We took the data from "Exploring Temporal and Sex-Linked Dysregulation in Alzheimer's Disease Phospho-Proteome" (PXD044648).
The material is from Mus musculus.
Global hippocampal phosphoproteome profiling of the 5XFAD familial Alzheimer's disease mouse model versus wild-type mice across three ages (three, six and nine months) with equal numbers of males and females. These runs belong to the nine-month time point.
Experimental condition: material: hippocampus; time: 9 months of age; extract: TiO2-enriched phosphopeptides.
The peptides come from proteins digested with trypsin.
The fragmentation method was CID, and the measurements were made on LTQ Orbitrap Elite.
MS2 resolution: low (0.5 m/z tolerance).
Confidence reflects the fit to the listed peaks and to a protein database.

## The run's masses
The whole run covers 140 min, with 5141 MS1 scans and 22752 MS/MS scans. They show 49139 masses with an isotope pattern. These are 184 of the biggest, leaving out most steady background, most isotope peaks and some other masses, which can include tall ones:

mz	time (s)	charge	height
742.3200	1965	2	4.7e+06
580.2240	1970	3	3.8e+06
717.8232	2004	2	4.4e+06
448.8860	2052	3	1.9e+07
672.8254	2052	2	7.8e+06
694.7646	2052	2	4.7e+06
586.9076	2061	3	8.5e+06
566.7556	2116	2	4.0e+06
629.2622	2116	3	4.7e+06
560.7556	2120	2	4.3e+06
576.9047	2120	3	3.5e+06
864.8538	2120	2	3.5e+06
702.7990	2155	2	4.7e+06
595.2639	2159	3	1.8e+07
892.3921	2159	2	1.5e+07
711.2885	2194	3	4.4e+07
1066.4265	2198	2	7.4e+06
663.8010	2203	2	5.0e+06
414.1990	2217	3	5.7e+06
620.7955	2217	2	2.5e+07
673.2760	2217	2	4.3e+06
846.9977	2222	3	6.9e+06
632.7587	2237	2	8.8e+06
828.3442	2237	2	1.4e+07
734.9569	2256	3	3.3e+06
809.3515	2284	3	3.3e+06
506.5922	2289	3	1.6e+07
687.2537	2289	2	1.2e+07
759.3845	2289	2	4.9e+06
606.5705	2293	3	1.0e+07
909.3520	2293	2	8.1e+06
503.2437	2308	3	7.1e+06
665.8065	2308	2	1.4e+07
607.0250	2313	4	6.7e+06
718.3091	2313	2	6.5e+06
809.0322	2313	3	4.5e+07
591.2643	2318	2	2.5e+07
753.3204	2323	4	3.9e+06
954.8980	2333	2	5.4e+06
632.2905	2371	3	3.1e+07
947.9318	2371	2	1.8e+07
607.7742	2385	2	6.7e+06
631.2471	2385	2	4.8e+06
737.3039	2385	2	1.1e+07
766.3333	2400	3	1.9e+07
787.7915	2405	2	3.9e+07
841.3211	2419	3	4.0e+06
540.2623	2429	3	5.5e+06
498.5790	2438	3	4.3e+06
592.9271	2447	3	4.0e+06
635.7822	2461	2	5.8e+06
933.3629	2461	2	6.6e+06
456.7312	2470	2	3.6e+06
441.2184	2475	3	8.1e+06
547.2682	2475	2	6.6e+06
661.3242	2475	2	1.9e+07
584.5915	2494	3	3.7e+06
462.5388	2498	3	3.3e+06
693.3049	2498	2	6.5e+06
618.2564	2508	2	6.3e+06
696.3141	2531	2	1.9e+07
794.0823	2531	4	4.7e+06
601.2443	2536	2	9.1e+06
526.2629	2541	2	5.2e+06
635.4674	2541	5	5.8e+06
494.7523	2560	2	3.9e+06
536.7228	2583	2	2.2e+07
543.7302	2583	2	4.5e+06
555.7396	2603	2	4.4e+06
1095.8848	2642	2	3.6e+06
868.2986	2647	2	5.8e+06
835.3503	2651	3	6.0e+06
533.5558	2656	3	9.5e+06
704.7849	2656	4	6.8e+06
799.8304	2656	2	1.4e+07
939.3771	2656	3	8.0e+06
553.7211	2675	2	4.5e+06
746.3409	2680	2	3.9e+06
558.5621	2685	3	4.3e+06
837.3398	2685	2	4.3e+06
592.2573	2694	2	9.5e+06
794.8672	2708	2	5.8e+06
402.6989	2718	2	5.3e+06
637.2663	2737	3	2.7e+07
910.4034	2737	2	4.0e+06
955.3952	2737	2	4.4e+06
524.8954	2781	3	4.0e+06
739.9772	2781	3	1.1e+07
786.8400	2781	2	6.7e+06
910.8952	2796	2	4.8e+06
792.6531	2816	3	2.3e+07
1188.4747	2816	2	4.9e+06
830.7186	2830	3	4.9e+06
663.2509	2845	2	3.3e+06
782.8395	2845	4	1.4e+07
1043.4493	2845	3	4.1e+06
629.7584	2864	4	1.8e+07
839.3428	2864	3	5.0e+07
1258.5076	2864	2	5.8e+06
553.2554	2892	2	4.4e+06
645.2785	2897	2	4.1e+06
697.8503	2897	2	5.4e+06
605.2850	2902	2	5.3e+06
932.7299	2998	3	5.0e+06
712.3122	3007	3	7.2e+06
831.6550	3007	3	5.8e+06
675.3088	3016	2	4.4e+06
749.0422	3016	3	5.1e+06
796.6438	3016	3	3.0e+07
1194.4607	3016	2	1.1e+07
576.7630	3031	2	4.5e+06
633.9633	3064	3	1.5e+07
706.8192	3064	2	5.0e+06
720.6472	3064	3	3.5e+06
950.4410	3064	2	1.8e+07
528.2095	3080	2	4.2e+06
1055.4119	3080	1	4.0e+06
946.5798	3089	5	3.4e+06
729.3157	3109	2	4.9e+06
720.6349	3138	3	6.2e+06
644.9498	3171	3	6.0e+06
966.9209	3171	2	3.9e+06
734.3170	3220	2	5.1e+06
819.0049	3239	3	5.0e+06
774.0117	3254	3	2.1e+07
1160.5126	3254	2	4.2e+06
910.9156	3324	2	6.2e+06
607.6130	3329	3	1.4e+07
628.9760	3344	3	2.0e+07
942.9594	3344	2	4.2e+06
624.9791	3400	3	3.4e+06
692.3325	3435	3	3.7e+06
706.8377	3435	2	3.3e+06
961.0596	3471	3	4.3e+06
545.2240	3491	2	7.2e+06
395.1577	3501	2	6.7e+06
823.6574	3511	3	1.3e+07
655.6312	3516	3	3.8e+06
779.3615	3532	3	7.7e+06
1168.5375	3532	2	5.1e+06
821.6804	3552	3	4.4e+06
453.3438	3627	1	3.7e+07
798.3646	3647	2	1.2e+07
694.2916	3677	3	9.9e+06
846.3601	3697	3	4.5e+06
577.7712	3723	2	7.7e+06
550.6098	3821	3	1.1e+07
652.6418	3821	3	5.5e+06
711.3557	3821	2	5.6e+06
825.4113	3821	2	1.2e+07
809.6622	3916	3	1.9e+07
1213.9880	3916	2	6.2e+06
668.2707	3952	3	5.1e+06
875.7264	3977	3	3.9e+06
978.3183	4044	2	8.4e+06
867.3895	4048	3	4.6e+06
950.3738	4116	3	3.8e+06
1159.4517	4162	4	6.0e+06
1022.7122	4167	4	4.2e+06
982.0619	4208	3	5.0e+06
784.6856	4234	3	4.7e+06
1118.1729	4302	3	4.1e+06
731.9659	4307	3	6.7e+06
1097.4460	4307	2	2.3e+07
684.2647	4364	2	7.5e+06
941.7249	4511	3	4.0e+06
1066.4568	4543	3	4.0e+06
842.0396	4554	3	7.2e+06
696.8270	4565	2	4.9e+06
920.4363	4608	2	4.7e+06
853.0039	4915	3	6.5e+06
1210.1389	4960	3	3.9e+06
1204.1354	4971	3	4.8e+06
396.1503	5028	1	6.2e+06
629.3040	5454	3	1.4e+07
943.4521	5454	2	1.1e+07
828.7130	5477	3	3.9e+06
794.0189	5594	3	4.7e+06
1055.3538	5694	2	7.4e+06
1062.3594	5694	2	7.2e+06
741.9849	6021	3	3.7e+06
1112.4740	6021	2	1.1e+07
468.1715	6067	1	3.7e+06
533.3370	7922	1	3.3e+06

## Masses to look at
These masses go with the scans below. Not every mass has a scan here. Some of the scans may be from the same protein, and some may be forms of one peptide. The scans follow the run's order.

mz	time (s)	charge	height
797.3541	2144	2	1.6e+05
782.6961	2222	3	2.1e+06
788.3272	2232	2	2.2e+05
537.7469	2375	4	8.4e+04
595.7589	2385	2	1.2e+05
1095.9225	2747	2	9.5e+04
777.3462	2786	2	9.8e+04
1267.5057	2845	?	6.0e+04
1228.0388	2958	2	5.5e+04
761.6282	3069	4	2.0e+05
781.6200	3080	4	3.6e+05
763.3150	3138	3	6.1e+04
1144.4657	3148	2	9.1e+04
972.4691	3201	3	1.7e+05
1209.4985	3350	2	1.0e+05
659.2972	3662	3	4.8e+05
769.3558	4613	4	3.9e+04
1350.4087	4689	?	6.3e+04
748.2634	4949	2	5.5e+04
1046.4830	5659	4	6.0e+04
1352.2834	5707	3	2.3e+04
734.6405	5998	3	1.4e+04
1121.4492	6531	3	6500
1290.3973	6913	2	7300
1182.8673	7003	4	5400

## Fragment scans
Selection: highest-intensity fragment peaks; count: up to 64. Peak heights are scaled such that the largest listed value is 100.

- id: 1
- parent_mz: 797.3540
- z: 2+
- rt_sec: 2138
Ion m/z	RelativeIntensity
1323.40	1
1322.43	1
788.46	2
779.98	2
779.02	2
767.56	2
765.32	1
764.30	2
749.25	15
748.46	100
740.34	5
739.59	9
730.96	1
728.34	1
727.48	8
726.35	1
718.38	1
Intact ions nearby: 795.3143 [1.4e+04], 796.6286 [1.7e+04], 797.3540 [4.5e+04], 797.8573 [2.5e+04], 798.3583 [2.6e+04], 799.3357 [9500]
Peak assignments:
mz,ion
748.46,parent-H3PO4++
Proposed peptides:
  RGS(+79.97)PEEATEREPR: weak, 40%
  RGSPEEAT(+79.97)EREPR: very weak, 20%
Too few site-determining ions to place the modification firmly.
From: Voltage-dependent N-type calcium channel subunit alpha-1B (Cacna1b, O55017), if the peptide is right

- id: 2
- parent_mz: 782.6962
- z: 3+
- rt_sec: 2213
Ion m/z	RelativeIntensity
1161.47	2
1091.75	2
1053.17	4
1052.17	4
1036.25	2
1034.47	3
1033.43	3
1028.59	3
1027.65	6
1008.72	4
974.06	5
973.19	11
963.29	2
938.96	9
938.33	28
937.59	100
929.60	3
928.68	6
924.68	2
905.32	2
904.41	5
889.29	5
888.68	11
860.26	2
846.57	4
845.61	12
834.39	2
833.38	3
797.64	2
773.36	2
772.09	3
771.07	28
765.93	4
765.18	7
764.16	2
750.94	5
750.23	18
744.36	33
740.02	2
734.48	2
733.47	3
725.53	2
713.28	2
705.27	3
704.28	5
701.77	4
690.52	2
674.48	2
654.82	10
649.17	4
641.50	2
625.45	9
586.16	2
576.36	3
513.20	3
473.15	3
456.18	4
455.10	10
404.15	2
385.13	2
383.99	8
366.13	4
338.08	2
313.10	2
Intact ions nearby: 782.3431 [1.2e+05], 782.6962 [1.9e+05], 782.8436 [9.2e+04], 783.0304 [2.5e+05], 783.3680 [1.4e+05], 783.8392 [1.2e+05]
Peak assignments:
mz,ion
690.52,y12++
845.61,y15++
937.59,y17++
625.45,y17+++
973.19,y18++
1008.72,y19++
473.15,b5
313.10,b3-H2O
455.10,b5-H2O
888.68,y17-H3PO4++ or y16++
Proposed peptides:
  ENSAAPSPGRPQSAS(+79.97)PAKEEQK: moderate, 75%
  ENSAAPSPGRPQS(+79.97)ASPAKEEQK: very weak, 15%
Too few site-determining ions to place the modification firmly.
From: Paralemmin-1 (Palm, Q9Z0P4)

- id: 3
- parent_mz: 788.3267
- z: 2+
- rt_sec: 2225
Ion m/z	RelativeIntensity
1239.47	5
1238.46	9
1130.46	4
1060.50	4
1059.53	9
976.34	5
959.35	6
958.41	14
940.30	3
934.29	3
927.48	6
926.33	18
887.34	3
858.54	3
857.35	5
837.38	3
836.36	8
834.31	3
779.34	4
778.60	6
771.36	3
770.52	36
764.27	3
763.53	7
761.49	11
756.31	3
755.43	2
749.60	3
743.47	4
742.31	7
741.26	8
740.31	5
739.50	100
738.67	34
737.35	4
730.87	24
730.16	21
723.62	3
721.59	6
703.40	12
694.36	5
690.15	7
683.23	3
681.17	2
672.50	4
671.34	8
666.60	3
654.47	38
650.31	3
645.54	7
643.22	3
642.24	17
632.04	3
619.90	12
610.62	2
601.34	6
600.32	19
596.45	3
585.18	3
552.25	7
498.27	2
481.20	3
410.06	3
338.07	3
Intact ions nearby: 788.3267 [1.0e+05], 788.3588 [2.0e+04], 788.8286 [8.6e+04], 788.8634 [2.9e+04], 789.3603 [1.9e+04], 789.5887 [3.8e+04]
Peak assignments:
mz,ion
498.27,y4
585.18,y5
642.24,y6
741.26,y7
926.33,y9
1238.46,y12
619.90,y12++
703.40,y13++
338.07,b3
650.31,b6
934.29,b9
481.20,y4-NH3
654.47,y13-H3PO4++
552.25,b6-H3PO4
690.15,b7-NH3
737.35,b8-H3PO4
836.36,b9-H3PO4
739.50,parent-H3PO4++
837.38,b9-H3PO4 M+1
927.48,y9 M+1
1239.47,y12 M+1
Proposed peptides:
  VAS(+79.97)PSQGQVGSSS(+79.97)PK: moderate, 75%
  VAS(+79.97)PSQGQVGSS(+79.97)SPK: very weak, 15%
  VAS(+79.97)PSQGQVGS(+79.97)SSPK: very weak, 5%
Too few site-determining ions to place the modification firmly.
From: Plakophilin-4 (Pkp4, Q68FH0)

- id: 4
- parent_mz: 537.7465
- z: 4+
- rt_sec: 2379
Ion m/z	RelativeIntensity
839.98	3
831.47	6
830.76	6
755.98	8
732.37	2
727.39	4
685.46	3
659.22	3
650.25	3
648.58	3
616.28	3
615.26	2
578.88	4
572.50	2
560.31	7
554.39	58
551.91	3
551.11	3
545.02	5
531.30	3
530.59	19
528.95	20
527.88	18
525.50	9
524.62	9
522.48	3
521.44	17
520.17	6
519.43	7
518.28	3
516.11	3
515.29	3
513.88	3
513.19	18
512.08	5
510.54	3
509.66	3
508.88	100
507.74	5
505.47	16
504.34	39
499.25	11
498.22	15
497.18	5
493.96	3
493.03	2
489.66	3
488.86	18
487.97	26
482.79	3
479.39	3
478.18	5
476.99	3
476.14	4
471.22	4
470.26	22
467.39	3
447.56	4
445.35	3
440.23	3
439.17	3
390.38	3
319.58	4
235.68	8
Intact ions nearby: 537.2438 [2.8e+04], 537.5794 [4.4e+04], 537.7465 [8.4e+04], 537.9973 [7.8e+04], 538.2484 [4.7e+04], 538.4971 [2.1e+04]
Peak assignments:
mz,ion
470.26,y4
527.88,b17-H3PO4+++
554.39,b17-H2O+++
504.34,b15+++ or b16-H3PO4+++
528.95,b11-H2O++ or y10-H2O++
513.19,parent-H3PO4++++
471.22,y4 M+1
Proposed peptides:
  GHAGGQRPEPSS(+79.97)PDGPAPPTR: moderate, 70%
  GHAGGQRPEPS(+79.97)SPDGPAPPTR: very weak, 15%
Too few site-determining ions to place the modification firmly.
From: GTP-binding protein REM 2 (Rem2, Q8VEL9)

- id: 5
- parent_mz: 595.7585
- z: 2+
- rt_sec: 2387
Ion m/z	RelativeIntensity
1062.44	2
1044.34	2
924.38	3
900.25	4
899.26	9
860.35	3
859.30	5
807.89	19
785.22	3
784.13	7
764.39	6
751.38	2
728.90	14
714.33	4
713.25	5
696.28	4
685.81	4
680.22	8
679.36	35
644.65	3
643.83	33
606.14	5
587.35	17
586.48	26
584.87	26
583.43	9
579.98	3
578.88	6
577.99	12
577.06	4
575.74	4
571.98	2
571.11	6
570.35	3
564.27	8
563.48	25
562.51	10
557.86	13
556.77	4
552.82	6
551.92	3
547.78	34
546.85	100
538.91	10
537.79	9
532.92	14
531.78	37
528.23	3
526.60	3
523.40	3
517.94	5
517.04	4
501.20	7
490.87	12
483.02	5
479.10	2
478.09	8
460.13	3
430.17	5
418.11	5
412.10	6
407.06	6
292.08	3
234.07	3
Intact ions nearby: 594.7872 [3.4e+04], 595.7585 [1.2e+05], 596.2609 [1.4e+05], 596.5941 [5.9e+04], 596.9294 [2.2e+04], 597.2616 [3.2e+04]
Peak assignments:
mz,ion
528.23,y4
584.87,y5
713.25,y6
784.13,y7
899.26,y8
1062.44,y9
531.78,y9++
292.08,b3
407.06,b4
478.09,b5
606.14,b6
430.17,y4-H3PO4
460.13,b5-H2O
859.30,b9-H2O
546.85,parent-H3PO4++
586.48,parent-H2O++
479.10,b5 M+1
785.22,y7 M+1
900.25,y8 M+1
Proposed peptides:
  GAYDAQGTLS(+79.97)K: moderate, 75%
  GAYDAQGT(+79.97)LSK: very weak, 20%
Too few site-determining ions to place the modification firmly.
From: Isoform 4 of Myelin basic protein (Mbp, P04370-4) (or a close relative)

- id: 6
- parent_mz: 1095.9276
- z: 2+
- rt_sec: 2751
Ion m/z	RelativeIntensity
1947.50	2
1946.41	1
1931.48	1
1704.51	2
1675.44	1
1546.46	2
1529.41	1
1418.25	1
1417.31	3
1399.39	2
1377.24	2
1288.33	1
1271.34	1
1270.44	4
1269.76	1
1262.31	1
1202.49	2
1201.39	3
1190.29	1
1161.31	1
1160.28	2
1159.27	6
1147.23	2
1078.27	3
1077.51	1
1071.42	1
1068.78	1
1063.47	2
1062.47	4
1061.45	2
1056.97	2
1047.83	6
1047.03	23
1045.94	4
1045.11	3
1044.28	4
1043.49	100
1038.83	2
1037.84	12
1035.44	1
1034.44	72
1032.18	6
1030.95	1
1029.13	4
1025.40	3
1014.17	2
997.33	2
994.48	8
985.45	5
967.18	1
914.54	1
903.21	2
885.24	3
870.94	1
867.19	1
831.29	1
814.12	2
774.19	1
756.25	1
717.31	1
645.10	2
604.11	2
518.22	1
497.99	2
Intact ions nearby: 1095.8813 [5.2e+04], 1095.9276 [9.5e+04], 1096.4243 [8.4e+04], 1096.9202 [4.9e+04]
Peak assignments: no ion series assigned
Proposed peptides: unidentified

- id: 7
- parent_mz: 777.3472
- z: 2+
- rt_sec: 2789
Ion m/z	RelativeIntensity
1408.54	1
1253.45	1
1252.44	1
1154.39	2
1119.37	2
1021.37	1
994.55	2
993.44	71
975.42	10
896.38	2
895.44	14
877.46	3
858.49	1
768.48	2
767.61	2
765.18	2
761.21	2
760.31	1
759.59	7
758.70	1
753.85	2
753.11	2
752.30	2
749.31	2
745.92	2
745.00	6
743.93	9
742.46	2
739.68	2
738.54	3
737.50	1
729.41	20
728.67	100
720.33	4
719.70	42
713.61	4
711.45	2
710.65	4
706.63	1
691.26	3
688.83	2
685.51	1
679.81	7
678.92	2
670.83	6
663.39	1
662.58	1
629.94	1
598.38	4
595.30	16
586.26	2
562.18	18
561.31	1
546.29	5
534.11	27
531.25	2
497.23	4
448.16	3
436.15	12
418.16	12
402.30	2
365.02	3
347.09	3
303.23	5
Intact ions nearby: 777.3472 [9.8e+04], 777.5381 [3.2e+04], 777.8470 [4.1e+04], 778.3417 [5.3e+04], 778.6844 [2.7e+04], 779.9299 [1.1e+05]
Peak assignments:
mz,ion
402.30,y4
598.38,y6
713.61,y15++
728.67,parent-H3PO4++
768.48,parent-H2O++
Proposed peptides:
  GATADDS(+79.97)GGGSPVLAAK: strong, 90%
  GATADDSGGGS(+79.97)PVLAAK: very weak, 10%
Too few site-determining ions to place the modification firmly.
From: Formin-2 (Fmn2, Q9JL04)

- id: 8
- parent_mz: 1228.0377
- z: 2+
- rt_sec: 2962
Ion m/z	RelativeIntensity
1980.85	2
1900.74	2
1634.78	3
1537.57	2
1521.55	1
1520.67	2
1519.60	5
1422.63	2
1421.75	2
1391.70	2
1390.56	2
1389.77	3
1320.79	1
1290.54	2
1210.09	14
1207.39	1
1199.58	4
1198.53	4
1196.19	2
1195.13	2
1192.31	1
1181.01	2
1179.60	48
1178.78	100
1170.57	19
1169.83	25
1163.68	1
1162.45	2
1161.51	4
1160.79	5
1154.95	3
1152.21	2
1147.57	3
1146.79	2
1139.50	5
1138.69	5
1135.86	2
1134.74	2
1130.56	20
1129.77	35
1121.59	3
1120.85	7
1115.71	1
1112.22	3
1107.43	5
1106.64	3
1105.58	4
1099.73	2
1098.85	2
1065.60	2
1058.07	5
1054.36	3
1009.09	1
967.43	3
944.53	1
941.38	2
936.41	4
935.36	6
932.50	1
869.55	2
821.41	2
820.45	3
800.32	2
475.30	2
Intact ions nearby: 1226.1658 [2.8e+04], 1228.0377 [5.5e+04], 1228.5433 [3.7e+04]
Peak assignments:
mz,ion
475.30,y4
967.43,y8
1290.54,y10
1519.60,y13
1634.78,y14
1170.57,y21++
820.45,b8
935.36,b9
869.55,y8-H3PO4
1421.75,y13-H3PO4
1058.07,y20-H3PO4++
1147.57,b12-NH3
1389.77,b14-H3PO4
1105.58,b21-H3PO4++
1178.78,parent-H3PO4++
936.41,b9 M+1
1422.63,y13-H3PO4 M+1
1520.67,y13 M+1
Proposed peptides:
  LQHTGPADDGATRS(+79.97)PS(+79.97)IDSIQK at M+1: strong, 95%
From: Plakophilin-4 (Pkp4, Q68FH0)

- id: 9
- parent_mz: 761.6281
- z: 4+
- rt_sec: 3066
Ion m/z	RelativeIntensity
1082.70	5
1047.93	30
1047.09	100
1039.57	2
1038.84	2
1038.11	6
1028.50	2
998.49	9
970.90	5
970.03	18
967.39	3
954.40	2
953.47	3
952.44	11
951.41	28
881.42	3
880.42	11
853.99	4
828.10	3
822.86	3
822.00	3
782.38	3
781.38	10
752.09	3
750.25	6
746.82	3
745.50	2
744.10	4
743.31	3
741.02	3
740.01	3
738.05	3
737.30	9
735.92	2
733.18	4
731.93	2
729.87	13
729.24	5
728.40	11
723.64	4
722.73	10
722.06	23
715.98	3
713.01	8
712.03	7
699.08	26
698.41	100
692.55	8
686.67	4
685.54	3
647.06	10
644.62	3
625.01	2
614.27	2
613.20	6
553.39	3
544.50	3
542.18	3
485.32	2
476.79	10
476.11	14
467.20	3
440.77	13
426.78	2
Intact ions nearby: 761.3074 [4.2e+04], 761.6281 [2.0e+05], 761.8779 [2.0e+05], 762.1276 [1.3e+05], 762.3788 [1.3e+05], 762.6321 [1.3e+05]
Peak assignments:
mz,ion
967.39,y9
822.00,y16++
970.03,y19++
647.06,y19+++
998.49,y20++
1047.09,y21++
722.06,y22+++
542.18,b6
613.20,b7
781.38,b9
880.42,b10
440.77,b10++
951.41,b11
476.11,b11++
698.41,y6 or y21+++
737.30,parent-H3PO4++++
614.27,b7 M+1
782.38,b9 M+1
881.42,b10 M+1
952.44,b11 M+1
Proposed peptides:
  KAEAAAAPAVAPGPAQPGHVSPTPATTS(+79.97)PGEK: moderate, 65%
  KAEAAAAPAVAPGPAQPGHVS(+79.97)PTPATTSPGEK: very weak, 10%
  KAEAAAAPAVAPGPAQPGHVSPTPATT(+79.97)SPGEK: very weak, 5%
  KAEAAAAPAVAPGPAQPGHVSPTPAT(+79.97)TSPGEK: very weak, 5%
Too few site-determining ions to place the modification firmly.
From: Numb-like protein (Numbl, O08919)

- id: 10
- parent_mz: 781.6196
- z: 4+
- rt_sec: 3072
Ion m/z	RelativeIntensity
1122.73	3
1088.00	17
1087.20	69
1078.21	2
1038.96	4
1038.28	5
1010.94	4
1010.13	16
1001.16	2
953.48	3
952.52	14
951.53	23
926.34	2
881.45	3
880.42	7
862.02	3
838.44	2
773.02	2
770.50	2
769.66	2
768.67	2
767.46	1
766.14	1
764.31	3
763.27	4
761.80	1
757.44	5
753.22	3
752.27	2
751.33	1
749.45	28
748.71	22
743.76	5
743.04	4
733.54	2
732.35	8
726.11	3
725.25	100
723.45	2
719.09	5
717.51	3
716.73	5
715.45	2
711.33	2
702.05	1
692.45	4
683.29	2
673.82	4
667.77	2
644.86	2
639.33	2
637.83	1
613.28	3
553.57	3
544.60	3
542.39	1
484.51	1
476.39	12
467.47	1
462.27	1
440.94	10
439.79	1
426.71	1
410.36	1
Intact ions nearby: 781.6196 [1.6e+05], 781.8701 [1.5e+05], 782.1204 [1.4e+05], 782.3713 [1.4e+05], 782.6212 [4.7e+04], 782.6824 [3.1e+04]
Peak assignments:
mz,ion
862.02,y16++
1010.13,y19++
1087.20,y21++
725.25,y21+++
748.71,y22+++
613.28,b7
880.42,b10
440.94,b10++
951.53,b11
476.39,b11++
881.45,b10 M+1
952.52,b11 M+1
Proposed peptides:
  KAEAAAAPAVAPGPAQPGHVS(+79.97)PTPATTS(+79.97)PGEK: weak, 45%
  KAEAAAAPAVAPGPAQPGHVS(+79.97)PT(+79.97)PATTSPGEK: very weak, 15%
  KAEAAAAPAVAPGPAQPGHVSPT(+79.97)PATTS(+79.97)PGEK: very weak, 10%
Too few site-determining ions to place the modification firmly.
From: Numb-like protein (Numbl, O08919), if the peptide is right

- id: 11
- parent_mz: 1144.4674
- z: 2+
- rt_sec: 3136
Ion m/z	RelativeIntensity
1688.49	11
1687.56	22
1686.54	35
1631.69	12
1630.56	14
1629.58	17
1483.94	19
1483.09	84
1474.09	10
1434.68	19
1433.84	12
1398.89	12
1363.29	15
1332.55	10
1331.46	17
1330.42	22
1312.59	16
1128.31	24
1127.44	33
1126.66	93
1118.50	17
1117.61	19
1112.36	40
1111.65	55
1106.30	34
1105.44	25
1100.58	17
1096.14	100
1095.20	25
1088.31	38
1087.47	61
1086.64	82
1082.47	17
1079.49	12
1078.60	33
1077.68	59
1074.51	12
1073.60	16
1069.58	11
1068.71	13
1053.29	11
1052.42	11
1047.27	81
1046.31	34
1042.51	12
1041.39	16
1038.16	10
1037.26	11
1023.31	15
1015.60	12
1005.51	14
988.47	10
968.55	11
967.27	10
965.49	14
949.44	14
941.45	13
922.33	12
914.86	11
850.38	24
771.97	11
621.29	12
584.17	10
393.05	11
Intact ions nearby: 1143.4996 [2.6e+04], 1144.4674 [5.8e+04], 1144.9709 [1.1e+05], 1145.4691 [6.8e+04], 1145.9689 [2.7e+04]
Peak assignments:
mz,ion
393.05,y3
621.29,y5
850.38,y7
965.49,y8
1052.42,y9
1330.42,y11
1629.58,y14
1686.54,y15
1015.60,y18++
1434.68,y13-H3PO4
584.17,b5-H2O
941.45,b9-NH3
1041.39,b10-H3PO4
1042.51,b10-H3PO4 M+1
1331.46,y11 M+1
1630.56,y14 M+1
1687.56,y15 M+1
Proposed peptides:
  EENQTGPTTT(+79.97)PSDTQDLDMK: moderate, 70%
  EENQTGPTTTPS(+79.97)DTQDLDMK: very weak, 15%
Too few site-determining ions to place the modification firmly.
From: Paralemmin-1 (Palm, Q9Z0P4)

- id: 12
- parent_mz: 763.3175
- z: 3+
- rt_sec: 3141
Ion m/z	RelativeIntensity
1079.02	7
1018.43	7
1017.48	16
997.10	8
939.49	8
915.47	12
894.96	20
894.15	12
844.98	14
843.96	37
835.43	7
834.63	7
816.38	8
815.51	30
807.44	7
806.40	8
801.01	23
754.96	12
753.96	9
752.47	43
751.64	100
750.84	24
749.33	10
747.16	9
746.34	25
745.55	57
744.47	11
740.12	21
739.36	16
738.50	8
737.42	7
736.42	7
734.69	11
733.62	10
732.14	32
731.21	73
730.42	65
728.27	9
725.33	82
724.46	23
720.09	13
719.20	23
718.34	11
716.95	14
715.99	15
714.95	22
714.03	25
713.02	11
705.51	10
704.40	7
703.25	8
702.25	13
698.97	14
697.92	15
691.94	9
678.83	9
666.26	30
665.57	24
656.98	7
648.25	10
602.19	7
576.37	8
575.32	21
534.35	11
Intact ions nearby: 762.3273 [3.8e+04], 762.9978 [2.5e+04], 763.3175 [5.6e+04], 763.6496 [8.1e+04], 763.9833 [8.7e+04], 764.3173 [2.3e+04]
Peak assignments:
mz,ion
749.33,y6
575.32,y10++
666.26,y11++
815.51,y14++
843.96,y15++
602.19,b5
656.98,y11-H2O++
806.40,y14-H2O++
939.49,b17-H2O++
730.42,parent-H3PO4+++
Proposed peptides:
  EENQTGPTTT(+79.97)PSDTQDLDMK: weak, 60%
  EENQTGPTT(+79.97)TPSDTQDLDMK: very weak, 15%
  EENQTGPT(+79.97)TTPSDTQDLDMK: very weak, 5%
Too few site-determining ions to place the modification firmly.
From: Paralemmin-1 (Palm, Q9Z0P4)

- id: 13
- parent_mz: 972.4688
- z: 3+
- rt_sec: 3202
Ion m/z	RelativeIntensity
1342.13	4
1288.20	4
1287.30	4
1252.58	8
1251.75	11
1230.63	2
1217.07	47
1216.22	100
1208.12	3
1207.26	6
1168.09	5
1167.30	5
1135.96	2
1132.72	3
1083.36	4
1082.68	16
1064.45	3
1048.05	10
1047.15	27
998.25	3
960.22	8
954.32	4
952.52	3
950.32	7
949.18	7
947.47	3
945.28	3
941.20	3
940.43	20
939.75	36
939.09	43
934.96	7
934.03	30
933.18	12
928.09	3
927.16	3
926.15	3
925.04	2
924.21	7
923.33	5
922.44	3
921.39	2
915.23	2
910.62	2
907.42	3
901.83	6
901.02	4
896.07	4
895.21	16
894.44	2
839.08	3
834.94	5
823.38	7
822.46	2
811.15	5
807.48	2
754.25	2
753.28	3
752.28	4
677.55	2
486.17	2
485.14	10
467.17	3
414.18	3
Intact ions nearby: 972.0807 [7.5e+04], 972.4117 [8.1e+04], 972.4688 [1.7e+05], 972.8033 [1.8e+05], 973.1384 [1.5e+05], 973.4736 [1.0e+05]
Peak assignments:
mz,ion
1047.15,y21++
1082.68,y22++
1216.22,y25++
1251.75,y26++
1287.30,y27++
414.18,b5
485.14,b6
752.28,b9
823.38,b10
467.17,b6-H2O
939.75,parent-H3PO4+++
486.17,b6 M+1
Proposed peptides:
  AEAAAAPAVAPGPAQPGHVS(+79.97)PTPATTSPGEK: weak, 40%
  AEAAAAPAVAPGPAQPGHVSPTPATTS(+79.97)PGEK: very weak, 30%
  AEAAAAPAVAPGPAQPGHVSPT(+79.97)PATTSPGEK: very weak, 15%
Too few site-determining ions to place the modification firmly.
From: Numb-like protein (Numbl, O08919), if the peptide is right

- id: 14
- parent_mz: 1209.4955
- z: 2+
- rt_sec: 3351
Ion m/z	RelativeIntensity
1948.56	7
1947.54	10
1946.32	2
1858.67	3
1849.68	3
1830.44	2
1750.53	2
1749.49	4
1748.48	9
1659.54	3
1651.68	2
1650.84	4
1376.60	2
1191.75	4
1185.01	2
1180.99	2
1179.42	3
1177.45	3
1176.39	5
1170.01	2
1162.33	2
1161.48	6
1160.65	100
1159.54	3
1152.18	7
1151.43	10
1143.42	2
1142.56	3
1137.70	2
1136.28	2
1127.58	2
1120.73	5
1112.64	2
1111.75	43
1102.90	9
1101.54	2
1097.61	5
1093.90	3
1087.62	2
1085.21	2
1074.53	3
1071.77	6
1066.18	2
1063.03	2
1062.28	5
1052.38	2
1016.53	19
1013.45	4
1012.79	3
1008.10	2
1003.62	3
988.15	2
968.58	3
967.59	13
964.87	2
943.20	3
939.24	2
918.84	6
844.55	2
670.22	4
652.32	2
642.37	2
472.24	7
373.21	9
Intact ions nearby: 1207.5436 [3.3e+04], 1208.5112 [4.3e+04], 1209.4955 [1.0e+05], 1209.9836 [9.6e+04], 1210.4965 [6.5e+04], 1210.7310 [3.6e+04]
Peak assignments:
mz,ion
373.21,y3
472.24,y4
642.37,y6
844.55,y8
1074.53,y10
1748.48,y16
1016.53,y19++
670.22,b7
967.59,y19-H3PO4++
652.32,b7-H2O
1947.54,b20-H3PO4
1160.65,parent-H3PO4++
1948.56,b20-H3PO4 M+1
Proposed peptides:
  SEAVGPEPGS(+79.97)S(+79.97)GEETSDAVVPEK: weak, 40%
  SEAVGPEPGS(+79.97)SGEET(+79.97)SDAVVPEK: very weak, 15%
  SEAVGPEPGSS(+79.97)GEET(+79.97)SDAVVPEK: very weak, 15%
  SEAVGPEPGS(+79.97)SGEETS(+79.97)DAVVPEK: very weak, 10%
Too few site-determining ions to place the modification firmly.
From: Protein FAM13C (Fam13c, Q9DBR2), if the peptide is right

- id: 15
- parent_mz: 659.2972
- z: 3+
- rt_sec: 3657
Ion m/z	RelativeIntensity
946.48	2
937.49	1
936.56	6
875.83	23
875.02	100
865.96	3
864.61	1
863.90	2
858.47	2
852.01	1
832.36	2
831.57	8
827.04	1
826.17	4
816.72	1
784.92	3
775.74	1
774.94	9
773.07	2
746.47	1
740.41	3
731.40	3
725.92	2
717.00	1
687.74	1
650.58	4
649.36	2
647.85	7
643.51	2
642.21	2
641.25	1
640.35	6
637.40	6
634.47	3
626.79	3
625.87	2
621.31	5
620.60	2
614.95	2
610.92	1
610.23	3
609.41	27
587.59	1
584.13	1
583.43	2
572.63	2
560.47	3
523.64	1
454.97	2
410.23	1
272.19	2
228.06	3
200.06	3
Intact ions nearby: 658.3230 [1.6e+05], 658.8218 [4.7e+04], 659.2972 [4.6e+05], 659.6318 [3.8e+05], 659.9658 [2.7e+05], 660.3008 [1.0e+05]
Peak assignments:
mz,ion
272.19,y2
647.85,y12++
731.40,y13++
774.94,y14++
831.57,y15++
875.02,y16++
228.06,b2
725.92,y14-H3PO4++
826.17,y16-H3PO4++
865.96,y16-H2O++
200.06,a2
Proposed peptides:
  NISLSS(+79.97)EEEAEGLAGHPR: moderate, 70%
  NISLS(+79.97)SEEEAEGLAGHPR: very weak, 25%
Too few site-determining ions to place the modification firmly.
From: Rab-like protein 6 (Rabl6, Q5U3K5)

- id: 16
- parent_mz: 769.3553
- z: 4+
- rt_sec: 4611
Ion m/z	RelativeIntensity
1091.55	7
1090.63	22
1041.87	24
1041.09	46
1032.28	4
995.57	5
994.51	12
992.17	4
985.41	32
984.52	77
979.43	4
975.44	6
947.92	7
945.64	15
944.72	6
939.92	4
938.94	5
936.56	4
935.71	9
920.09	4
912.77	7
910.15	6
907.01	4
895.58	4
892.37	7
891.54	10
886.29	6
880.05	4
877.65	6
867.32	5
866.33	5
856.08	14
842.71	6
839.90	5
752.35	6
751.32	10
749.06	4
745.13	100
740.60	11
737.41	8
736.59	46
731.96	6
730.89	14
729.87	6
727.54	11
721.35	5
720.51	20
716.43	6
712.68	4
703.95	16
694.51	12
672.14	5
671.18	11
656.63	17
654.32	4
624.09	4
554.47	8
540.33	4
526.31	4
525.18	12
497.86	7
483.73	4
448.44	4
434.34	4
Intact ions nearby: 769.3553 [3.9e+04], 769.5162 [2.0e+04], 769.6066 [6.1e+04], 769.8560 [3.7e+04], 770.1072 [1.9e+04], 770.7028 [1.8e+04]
Peak assignments:
mz,ion
886.29,y8
671.18,y11++
984.52,y17++
656.63,y17+++
1041.09,y18++
694.51,y18+++
727.54,y19+++
895.58,b8
994.51,b9
935.71,y16++ or y17-H3PO4++
1090.63,y19++ or b10-NH3
745.13,parent-H3PO4++++
995.57,b9 M+1
Proposed peptides:
  IKPVTENLVLPSHTGFC(+57.02)QS(+79.97)SGDEALS(+79.97)K: very weak, 35%
  IKPVTENLVLPSHTGFC(+57.02)QS(+79.97)S(+79.97)GDEALSK: very weak, 30%
  IKPVTENLVLPSHTGFC(+57.02)QSS(+79.97)GDEALS(+79.97)K: very weak, 25%
Too few site-determining ions to place the modification firmly.
From: Transcriptional regulator ATRX (Atrx, Q61687)

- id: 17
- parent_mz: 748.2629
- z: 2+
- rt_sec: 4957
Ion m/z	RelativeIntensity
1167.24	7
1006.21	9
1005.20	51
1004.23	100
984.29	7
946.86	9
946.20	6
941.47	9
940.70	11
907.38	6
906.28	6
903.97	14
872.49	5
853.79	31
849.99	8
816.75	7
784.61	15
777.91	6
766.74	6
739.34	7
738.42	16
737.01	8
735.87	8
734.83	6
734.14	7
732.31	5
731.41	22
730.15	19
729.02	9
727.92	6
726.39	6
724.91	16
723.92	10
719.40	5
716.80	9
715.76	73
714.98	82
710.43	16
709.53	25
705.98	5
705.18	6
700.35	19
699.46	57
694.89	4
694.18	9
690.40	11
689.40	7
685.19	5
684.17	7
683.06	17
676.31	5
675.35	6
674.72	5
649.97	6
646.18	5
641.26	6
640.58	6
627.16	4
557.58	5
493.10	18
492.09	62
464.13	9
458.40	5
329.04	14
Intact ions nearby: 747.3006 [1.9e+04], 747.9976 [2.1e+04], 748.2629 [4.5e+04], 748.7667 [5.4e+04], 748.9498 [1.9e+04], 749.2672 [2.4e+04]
Peak assignments:
mz,ion
683.06,y5
849.99,y6
1004.23,y8
1167.24,y9
329.04,b3
492.09,b4
646.18,b6
906.28,y8-H3PO4
464.13,a4
699.46,parent-H3PO4++
493.10,b4 M+1
684.17,y5 M+1
1005.20,y8 M+1
Proposed peptides:
  AEQYPGS(+79.97)PDS(+79.97)WV: strong, 90%
From: Plakophilin-4 (Pkp4, Q68FH0)

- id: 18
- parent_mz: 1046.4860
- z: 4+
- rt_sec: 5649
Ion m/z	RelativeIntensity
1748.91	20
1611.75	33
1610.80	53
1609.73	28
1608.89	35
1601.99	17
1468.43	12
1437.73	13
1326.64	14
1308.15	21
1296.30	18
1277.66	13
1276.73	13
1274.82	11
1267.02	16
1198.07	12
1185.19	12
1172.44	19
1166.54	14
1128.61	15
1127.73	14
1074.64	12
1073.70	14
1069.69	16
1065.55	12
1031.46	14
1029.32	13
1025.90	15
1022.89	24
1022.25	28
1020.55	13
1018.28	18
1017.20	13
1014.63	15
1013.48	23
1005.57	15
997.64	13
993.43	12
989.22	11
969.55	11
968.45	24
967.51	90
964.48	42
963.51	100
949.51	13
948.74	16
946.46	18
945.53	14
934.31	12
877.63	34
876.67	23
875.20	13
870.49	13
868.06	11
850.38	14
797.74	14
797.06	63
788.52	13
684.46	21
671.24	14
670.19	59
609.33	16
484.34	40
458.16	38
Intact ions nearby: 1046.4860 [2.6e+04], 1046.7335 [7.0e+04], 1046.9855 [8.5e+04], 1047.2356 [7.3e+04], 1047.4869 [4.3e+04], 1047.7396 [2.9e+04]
Peak assignments:
mz,ion
458.16,y4
670.19,y6
870.49,y8
967.51,y9
484.34,y9++
684.46,y13++
797.06,y15++
934.31,y17++
1326.64,y23++
1610.80,y28++
850.38,b8
963.51,b9
1274.82,b12
1296.30,b22++
1608.89,b28++
945.53,b9-H2O
946.46,b9-NH3
1022.25,parent-H3PO4++++
671.24,y6 M+1
964.48,b9 M+1
968.45,y9 M+1
Proposed peptides:
  QILPTPSLIPTIQEEEDS(+79.97)DEDC(+57.02)PQGSQQPSLPDPVSR: moderate, 80%
  QILPTPSLIPT(+79.97)IQEEEDSDEDC(+57.02)PQGSQQPSLPDPVSR: very weak, 5%
Too few site-determining ions to place the modification firmly.
From: Protein FAM13C (Fam13c, Q9DBR2)

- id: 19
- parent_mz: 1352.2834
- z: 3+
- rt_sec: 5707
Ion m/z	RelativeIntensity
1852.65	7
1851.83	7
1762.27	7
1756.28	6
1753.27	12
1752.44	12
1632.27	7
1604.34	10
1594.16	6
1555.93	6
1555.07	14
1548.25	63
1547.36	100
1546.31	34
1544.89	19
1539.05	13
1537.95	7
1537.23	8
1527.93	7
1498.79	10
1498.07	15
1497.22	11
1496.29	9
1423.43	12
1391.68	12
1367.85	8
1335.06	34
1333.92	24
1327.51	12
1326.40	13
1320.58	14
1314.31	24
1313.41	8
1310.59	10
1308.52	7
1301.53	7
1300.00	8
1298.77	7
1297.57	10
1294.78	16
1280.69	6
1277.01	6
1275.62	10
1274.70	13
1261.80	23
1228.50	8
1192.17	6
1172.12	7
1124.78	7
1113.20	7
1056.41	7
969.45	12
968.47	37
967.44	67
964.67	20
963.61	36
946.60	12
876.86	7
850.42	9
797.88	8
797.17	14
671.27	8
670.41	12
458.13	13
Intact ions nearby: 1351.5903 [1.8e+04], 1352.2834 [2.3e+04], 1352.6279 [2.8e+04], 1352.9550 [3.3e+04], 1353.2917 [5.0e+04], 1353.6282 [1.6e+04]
Peak assignments:
mz,ion
458.13,y4
670.41,y6
967.44,y9
1310.59,y12
797.17,y15++
876.86,y16++
1056.41,y19++
1261.80,y22++
1326.40,y23++
1498.07,y26++
1546.31,y27++
850.42,b8
963.61,b9
1274.70,b12
1280.69,b22++
1544.89,b27++
1594.16,y28-H2O++
946.60,b9-NH3
964.67,b9 M+1
968.47,y9 M+1
1275.62,b12 M+1
Proposed peptides:
  QILPTPSLIPTIEEEDS(+79.97)DEDC(+57.02)PQGSQQPSLPDPVSR: strong, 85%
From: a variant or close relative of Protein FAM13C (Fam13c, Q9DBR2)

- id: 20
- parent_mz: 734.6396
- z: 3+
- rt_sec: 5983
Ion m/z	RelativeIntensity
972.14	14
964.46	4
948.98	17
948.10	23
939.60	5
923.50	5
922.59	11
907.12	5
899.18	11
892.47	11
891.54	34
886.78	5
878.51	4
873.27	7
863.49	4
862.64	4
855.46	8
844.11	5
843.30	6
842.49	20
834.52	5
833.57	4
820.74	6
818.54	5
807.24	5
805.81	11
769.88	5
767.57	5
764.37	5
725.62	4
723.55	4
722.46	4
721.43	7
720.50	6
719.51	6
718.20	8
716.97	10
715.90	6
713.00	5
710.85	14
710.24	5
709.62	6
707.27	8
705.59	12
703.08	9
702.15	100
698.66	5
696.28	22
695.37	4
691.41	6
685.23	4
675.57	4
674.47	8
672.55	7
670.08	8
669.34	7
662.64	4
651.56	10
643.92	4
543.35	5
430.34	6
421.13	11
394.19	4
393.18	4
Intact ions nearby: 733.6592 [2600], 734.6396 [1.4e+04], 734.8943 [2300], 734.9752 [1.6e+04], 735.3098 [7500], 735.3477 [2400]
Peak assignments:
mz,ion
430.34,y4
674.47,y6
805.81,y13++
891.54,y15++
948.10,y16++
421.13,b4
721.43,b7
922.59,b16++
972.14,b17++
842.49,y15-H3PO4++
899.18,y16-H3PO4++
651.56,b12-H3PO4++
702.15,parent-H3PO4+++
675.57,y6 M+1
722.46,b7 M+1
Proposed peptides:
  (-17.03)-QPVIGDQNS(+79.97)DS(+79.97)DEMLAVLK: strong, 90%
From: Transcriptional regulator ATRX (Atrx, Q61687)

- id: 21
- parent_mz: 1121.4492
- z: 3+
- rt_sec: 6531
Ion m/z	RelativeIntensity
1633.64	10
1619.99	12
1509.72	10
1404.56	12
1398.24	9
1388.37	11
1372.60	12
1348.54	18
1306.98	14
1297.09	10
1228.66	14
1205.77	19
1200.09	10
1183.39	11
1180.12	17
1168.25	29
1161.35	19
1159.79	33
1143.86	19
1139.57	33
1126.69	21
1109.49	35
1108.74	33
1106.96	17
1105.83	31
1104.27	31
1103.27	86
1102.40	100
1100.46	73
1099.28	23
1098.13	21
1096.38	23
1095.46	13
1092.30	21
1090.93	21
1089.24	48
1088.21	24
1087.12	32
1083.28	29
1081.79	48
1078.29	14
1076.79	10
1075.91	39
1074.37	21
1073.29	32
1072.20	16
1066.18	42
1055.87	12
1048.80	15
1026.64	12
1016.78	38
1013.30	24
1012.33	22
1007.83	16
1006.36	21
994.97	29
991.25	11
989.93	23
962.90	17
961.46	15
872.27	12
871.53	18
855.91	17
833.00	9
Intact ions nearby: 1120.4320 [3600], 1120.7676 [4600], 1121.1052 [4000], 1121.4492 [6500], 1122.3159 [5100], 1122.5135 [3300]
Peak assignments:
mz,ion
961.46,y10
1139.57,y26++
1016.78,y35+++
1372.60,b16
991.25,b23++
1108.74,b27-H3PO4++
Proposed peptides:
  NAKGGGGNS(+79.97)SSSGSGSGSGSGS(+79.97)PSTGSSGSSSSPGARR at M+1: very weak, 15%
  NAKGGGGNS(+79.97)SSSGSGSGSGSGSPSTGSSGSSSS(+79.97)PGARR at M+1: very weak, 10%
Too few site-determining ions to place the modification firmly.
From: Aspartyl/asparaginyl beta-hydroxylase (Asph, Q8BSY0), if the peptide is right

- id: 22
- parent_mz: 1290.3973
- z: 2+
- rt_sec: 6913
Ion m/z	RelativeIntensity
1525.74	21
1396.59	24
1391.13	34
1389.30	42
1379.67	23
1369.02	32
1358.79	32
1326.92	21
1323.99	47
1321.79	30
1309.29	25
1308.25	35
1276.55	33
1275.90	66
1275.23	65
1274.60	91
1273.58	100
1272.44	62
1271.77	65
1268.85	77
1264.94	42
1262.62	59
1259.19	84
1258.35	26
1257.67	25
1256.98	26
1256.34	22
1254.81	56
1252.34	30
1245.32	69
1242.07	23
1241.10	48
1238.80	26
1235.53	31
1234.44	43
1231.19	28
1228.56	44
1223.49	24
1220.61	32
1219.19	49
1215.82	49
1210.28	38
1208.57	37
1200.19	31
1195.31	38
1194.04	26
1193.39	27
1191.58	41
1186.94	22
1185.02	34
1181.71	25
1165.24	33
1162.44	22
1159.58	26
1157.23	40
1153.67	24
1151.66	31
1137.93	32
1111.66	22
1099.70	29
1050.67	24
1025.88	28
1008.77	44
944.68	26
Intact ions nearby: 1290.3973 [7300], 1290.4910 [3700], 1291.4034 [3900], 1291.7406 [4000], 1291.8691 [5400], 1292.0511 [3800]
Peak assignments: no ion series assigned
Proposed peptides: no peptide assigned

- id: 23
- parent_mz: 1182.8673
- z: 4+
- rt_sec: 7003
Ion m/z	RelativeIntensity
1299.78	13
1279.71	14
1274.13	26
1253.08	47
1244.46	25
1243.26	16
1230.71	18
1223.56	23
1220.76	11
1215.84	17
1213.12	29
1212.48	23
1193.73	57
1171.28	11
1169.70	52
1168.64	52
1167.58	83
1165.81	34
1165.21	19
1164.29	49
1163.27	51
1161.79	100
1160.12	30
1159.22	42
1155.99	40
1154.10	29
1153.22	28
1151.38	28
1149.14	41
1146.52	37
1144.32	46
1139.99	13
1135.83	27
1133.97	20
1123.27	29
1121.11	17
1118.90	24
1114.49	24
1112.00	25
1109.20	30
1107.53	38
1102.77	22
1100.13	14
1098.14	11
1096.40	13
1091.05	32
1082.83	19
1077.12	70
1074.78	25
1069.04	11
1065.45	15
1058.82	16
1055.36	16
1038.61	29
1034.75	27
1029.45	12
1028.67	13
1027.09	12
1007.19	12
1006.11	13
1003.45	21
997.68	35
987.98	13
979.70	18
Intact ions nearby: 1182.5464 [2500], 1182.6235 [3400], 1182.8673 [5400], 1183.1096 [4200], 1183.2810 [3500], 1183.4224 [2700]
Peak assignments: no ion series assigned
Proposed peptides: none found

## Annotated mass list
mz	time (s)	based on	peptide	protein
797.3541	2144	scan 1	RGS(+79.97)PEEATEREPR (only a guess)	Cacna1b, if the peptide is right
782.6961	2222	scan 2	ENSAAPSPGRPQSAS(+79.97)PAKEEQK (site uncertain)	Palm
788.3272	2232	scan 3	VAS(+79.97)PSQGQVGSSS(+79.97)PK (site uncertain)	Pkp4
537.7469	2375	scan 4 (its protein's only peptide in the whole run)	GHAGGQRPEPSS(+79.97)PDGPAPPTR (site uncertain)	Rem2 (rests on one peptide)
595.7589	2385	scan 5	GAYDAQGTLS(+79.97)K (site uncertain)	Mbp (or a close relative)
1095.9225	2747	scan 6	unknown	-
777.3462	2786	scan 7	GATADDS(+79.97)GGGSPVLAAK (site uncertain)	Fmn2
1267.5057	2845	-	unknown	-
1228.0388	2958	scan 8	LQHTGPADDGATRS(+79.97)PS(+79.97)IDSIQK at M+1	Pkp4
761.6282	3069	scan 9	KAEAAAAPAVAPGPAQPGHVSPTPATTS(+79.97)PGEK (site uncertain)	Numbl
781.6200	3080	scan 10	KAEAAAAPAVAPGPAQPGHVS(+79.97)PTPATTS(+79.97)PGEK (only a guess)	Numbl, if the peptide is right
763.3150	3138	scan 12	EENQTGPTTT(+79.97)PSDTQDLDMK (site uncertain)	Palm
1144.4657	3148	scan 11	EENQTGPTTT(+79.97)PSDTQDLDMK (site uncertain)	Palm
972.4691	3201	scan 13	AEAAAAPAVAPGPAQPGHVS(+79.97)PTPATTSPGEK (only a guess)	Numbl, if the peptide is right
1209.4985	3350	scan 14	SEAVGPEPGS(+79.97)S(+79.97)GEETSDAVVPEK (only a guess)	Fam13c, if the peptide is right
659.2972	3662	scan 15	NISLSS(+79.97)EEEAEGLAGHPR (site uncertain)	Rabl6
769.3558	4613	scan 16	IKPVTENLVLPSHTGFC(+57.02)QS(+79.97)SGDEALS(+79.97)K (site uncertain)	Atrx
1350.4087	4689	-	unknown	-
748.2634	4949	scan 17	AEQYPGS(+79.97)PDS(+79.97)WV	Pkp4
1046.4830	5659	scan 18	QILPTPSLIPTIQEEEDS(+79.97)DEDC(+57.02)PQGSQQPSLPDPVSR (site uncertain)	Fam13c
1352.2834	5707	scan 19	QILPTPSLIPTIEEEDS(+79.97)DEDC(+57.02)PQGSQQPSLPDPVSR	a variant or close relative of Fam13c
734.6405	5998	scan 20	(-17.03)-QPVIGDQNS(+79.97)DS(+79.97)DEMLAVLK	Atrx
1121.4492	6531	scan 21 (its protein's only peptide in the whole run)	NAKGGGGNS(+79.97)SSSGSGSGSGSGS(+79.97)PSTGSSGSSSSPGARR at M+1 (only a guess)	Asph, if the peptide is right (rests on one peptide)
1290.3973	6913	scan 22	unknown	-
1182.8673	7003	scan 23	unknown	-

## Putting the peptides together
- Scans 2, 11 and 12: 2 peptides of Paralemmin-1 (Palm, Q9Z0P4). These scans cover residues 110-131 and 354-373 of its 383 residues.
- Scans 3, 8 and 17: 3 peptides of Plakophilin-4 (Pkp4, Q68FH0). These scans cover residues 324-338, 496-517 and 1179-1190 of its 1190 residues.
- Scans 16 and 20: 2 peptides of Transcriptional regulator ATRX (Atrx, Q61687). These scans cover residues 709-727 and 1205-1231 of its 2476 residues.
- Scans 18 and 19: 2 peptides of Protein FAM13C (Fam13c, Q9DBR2) or of its close relatives. Scan 14 may belong here too.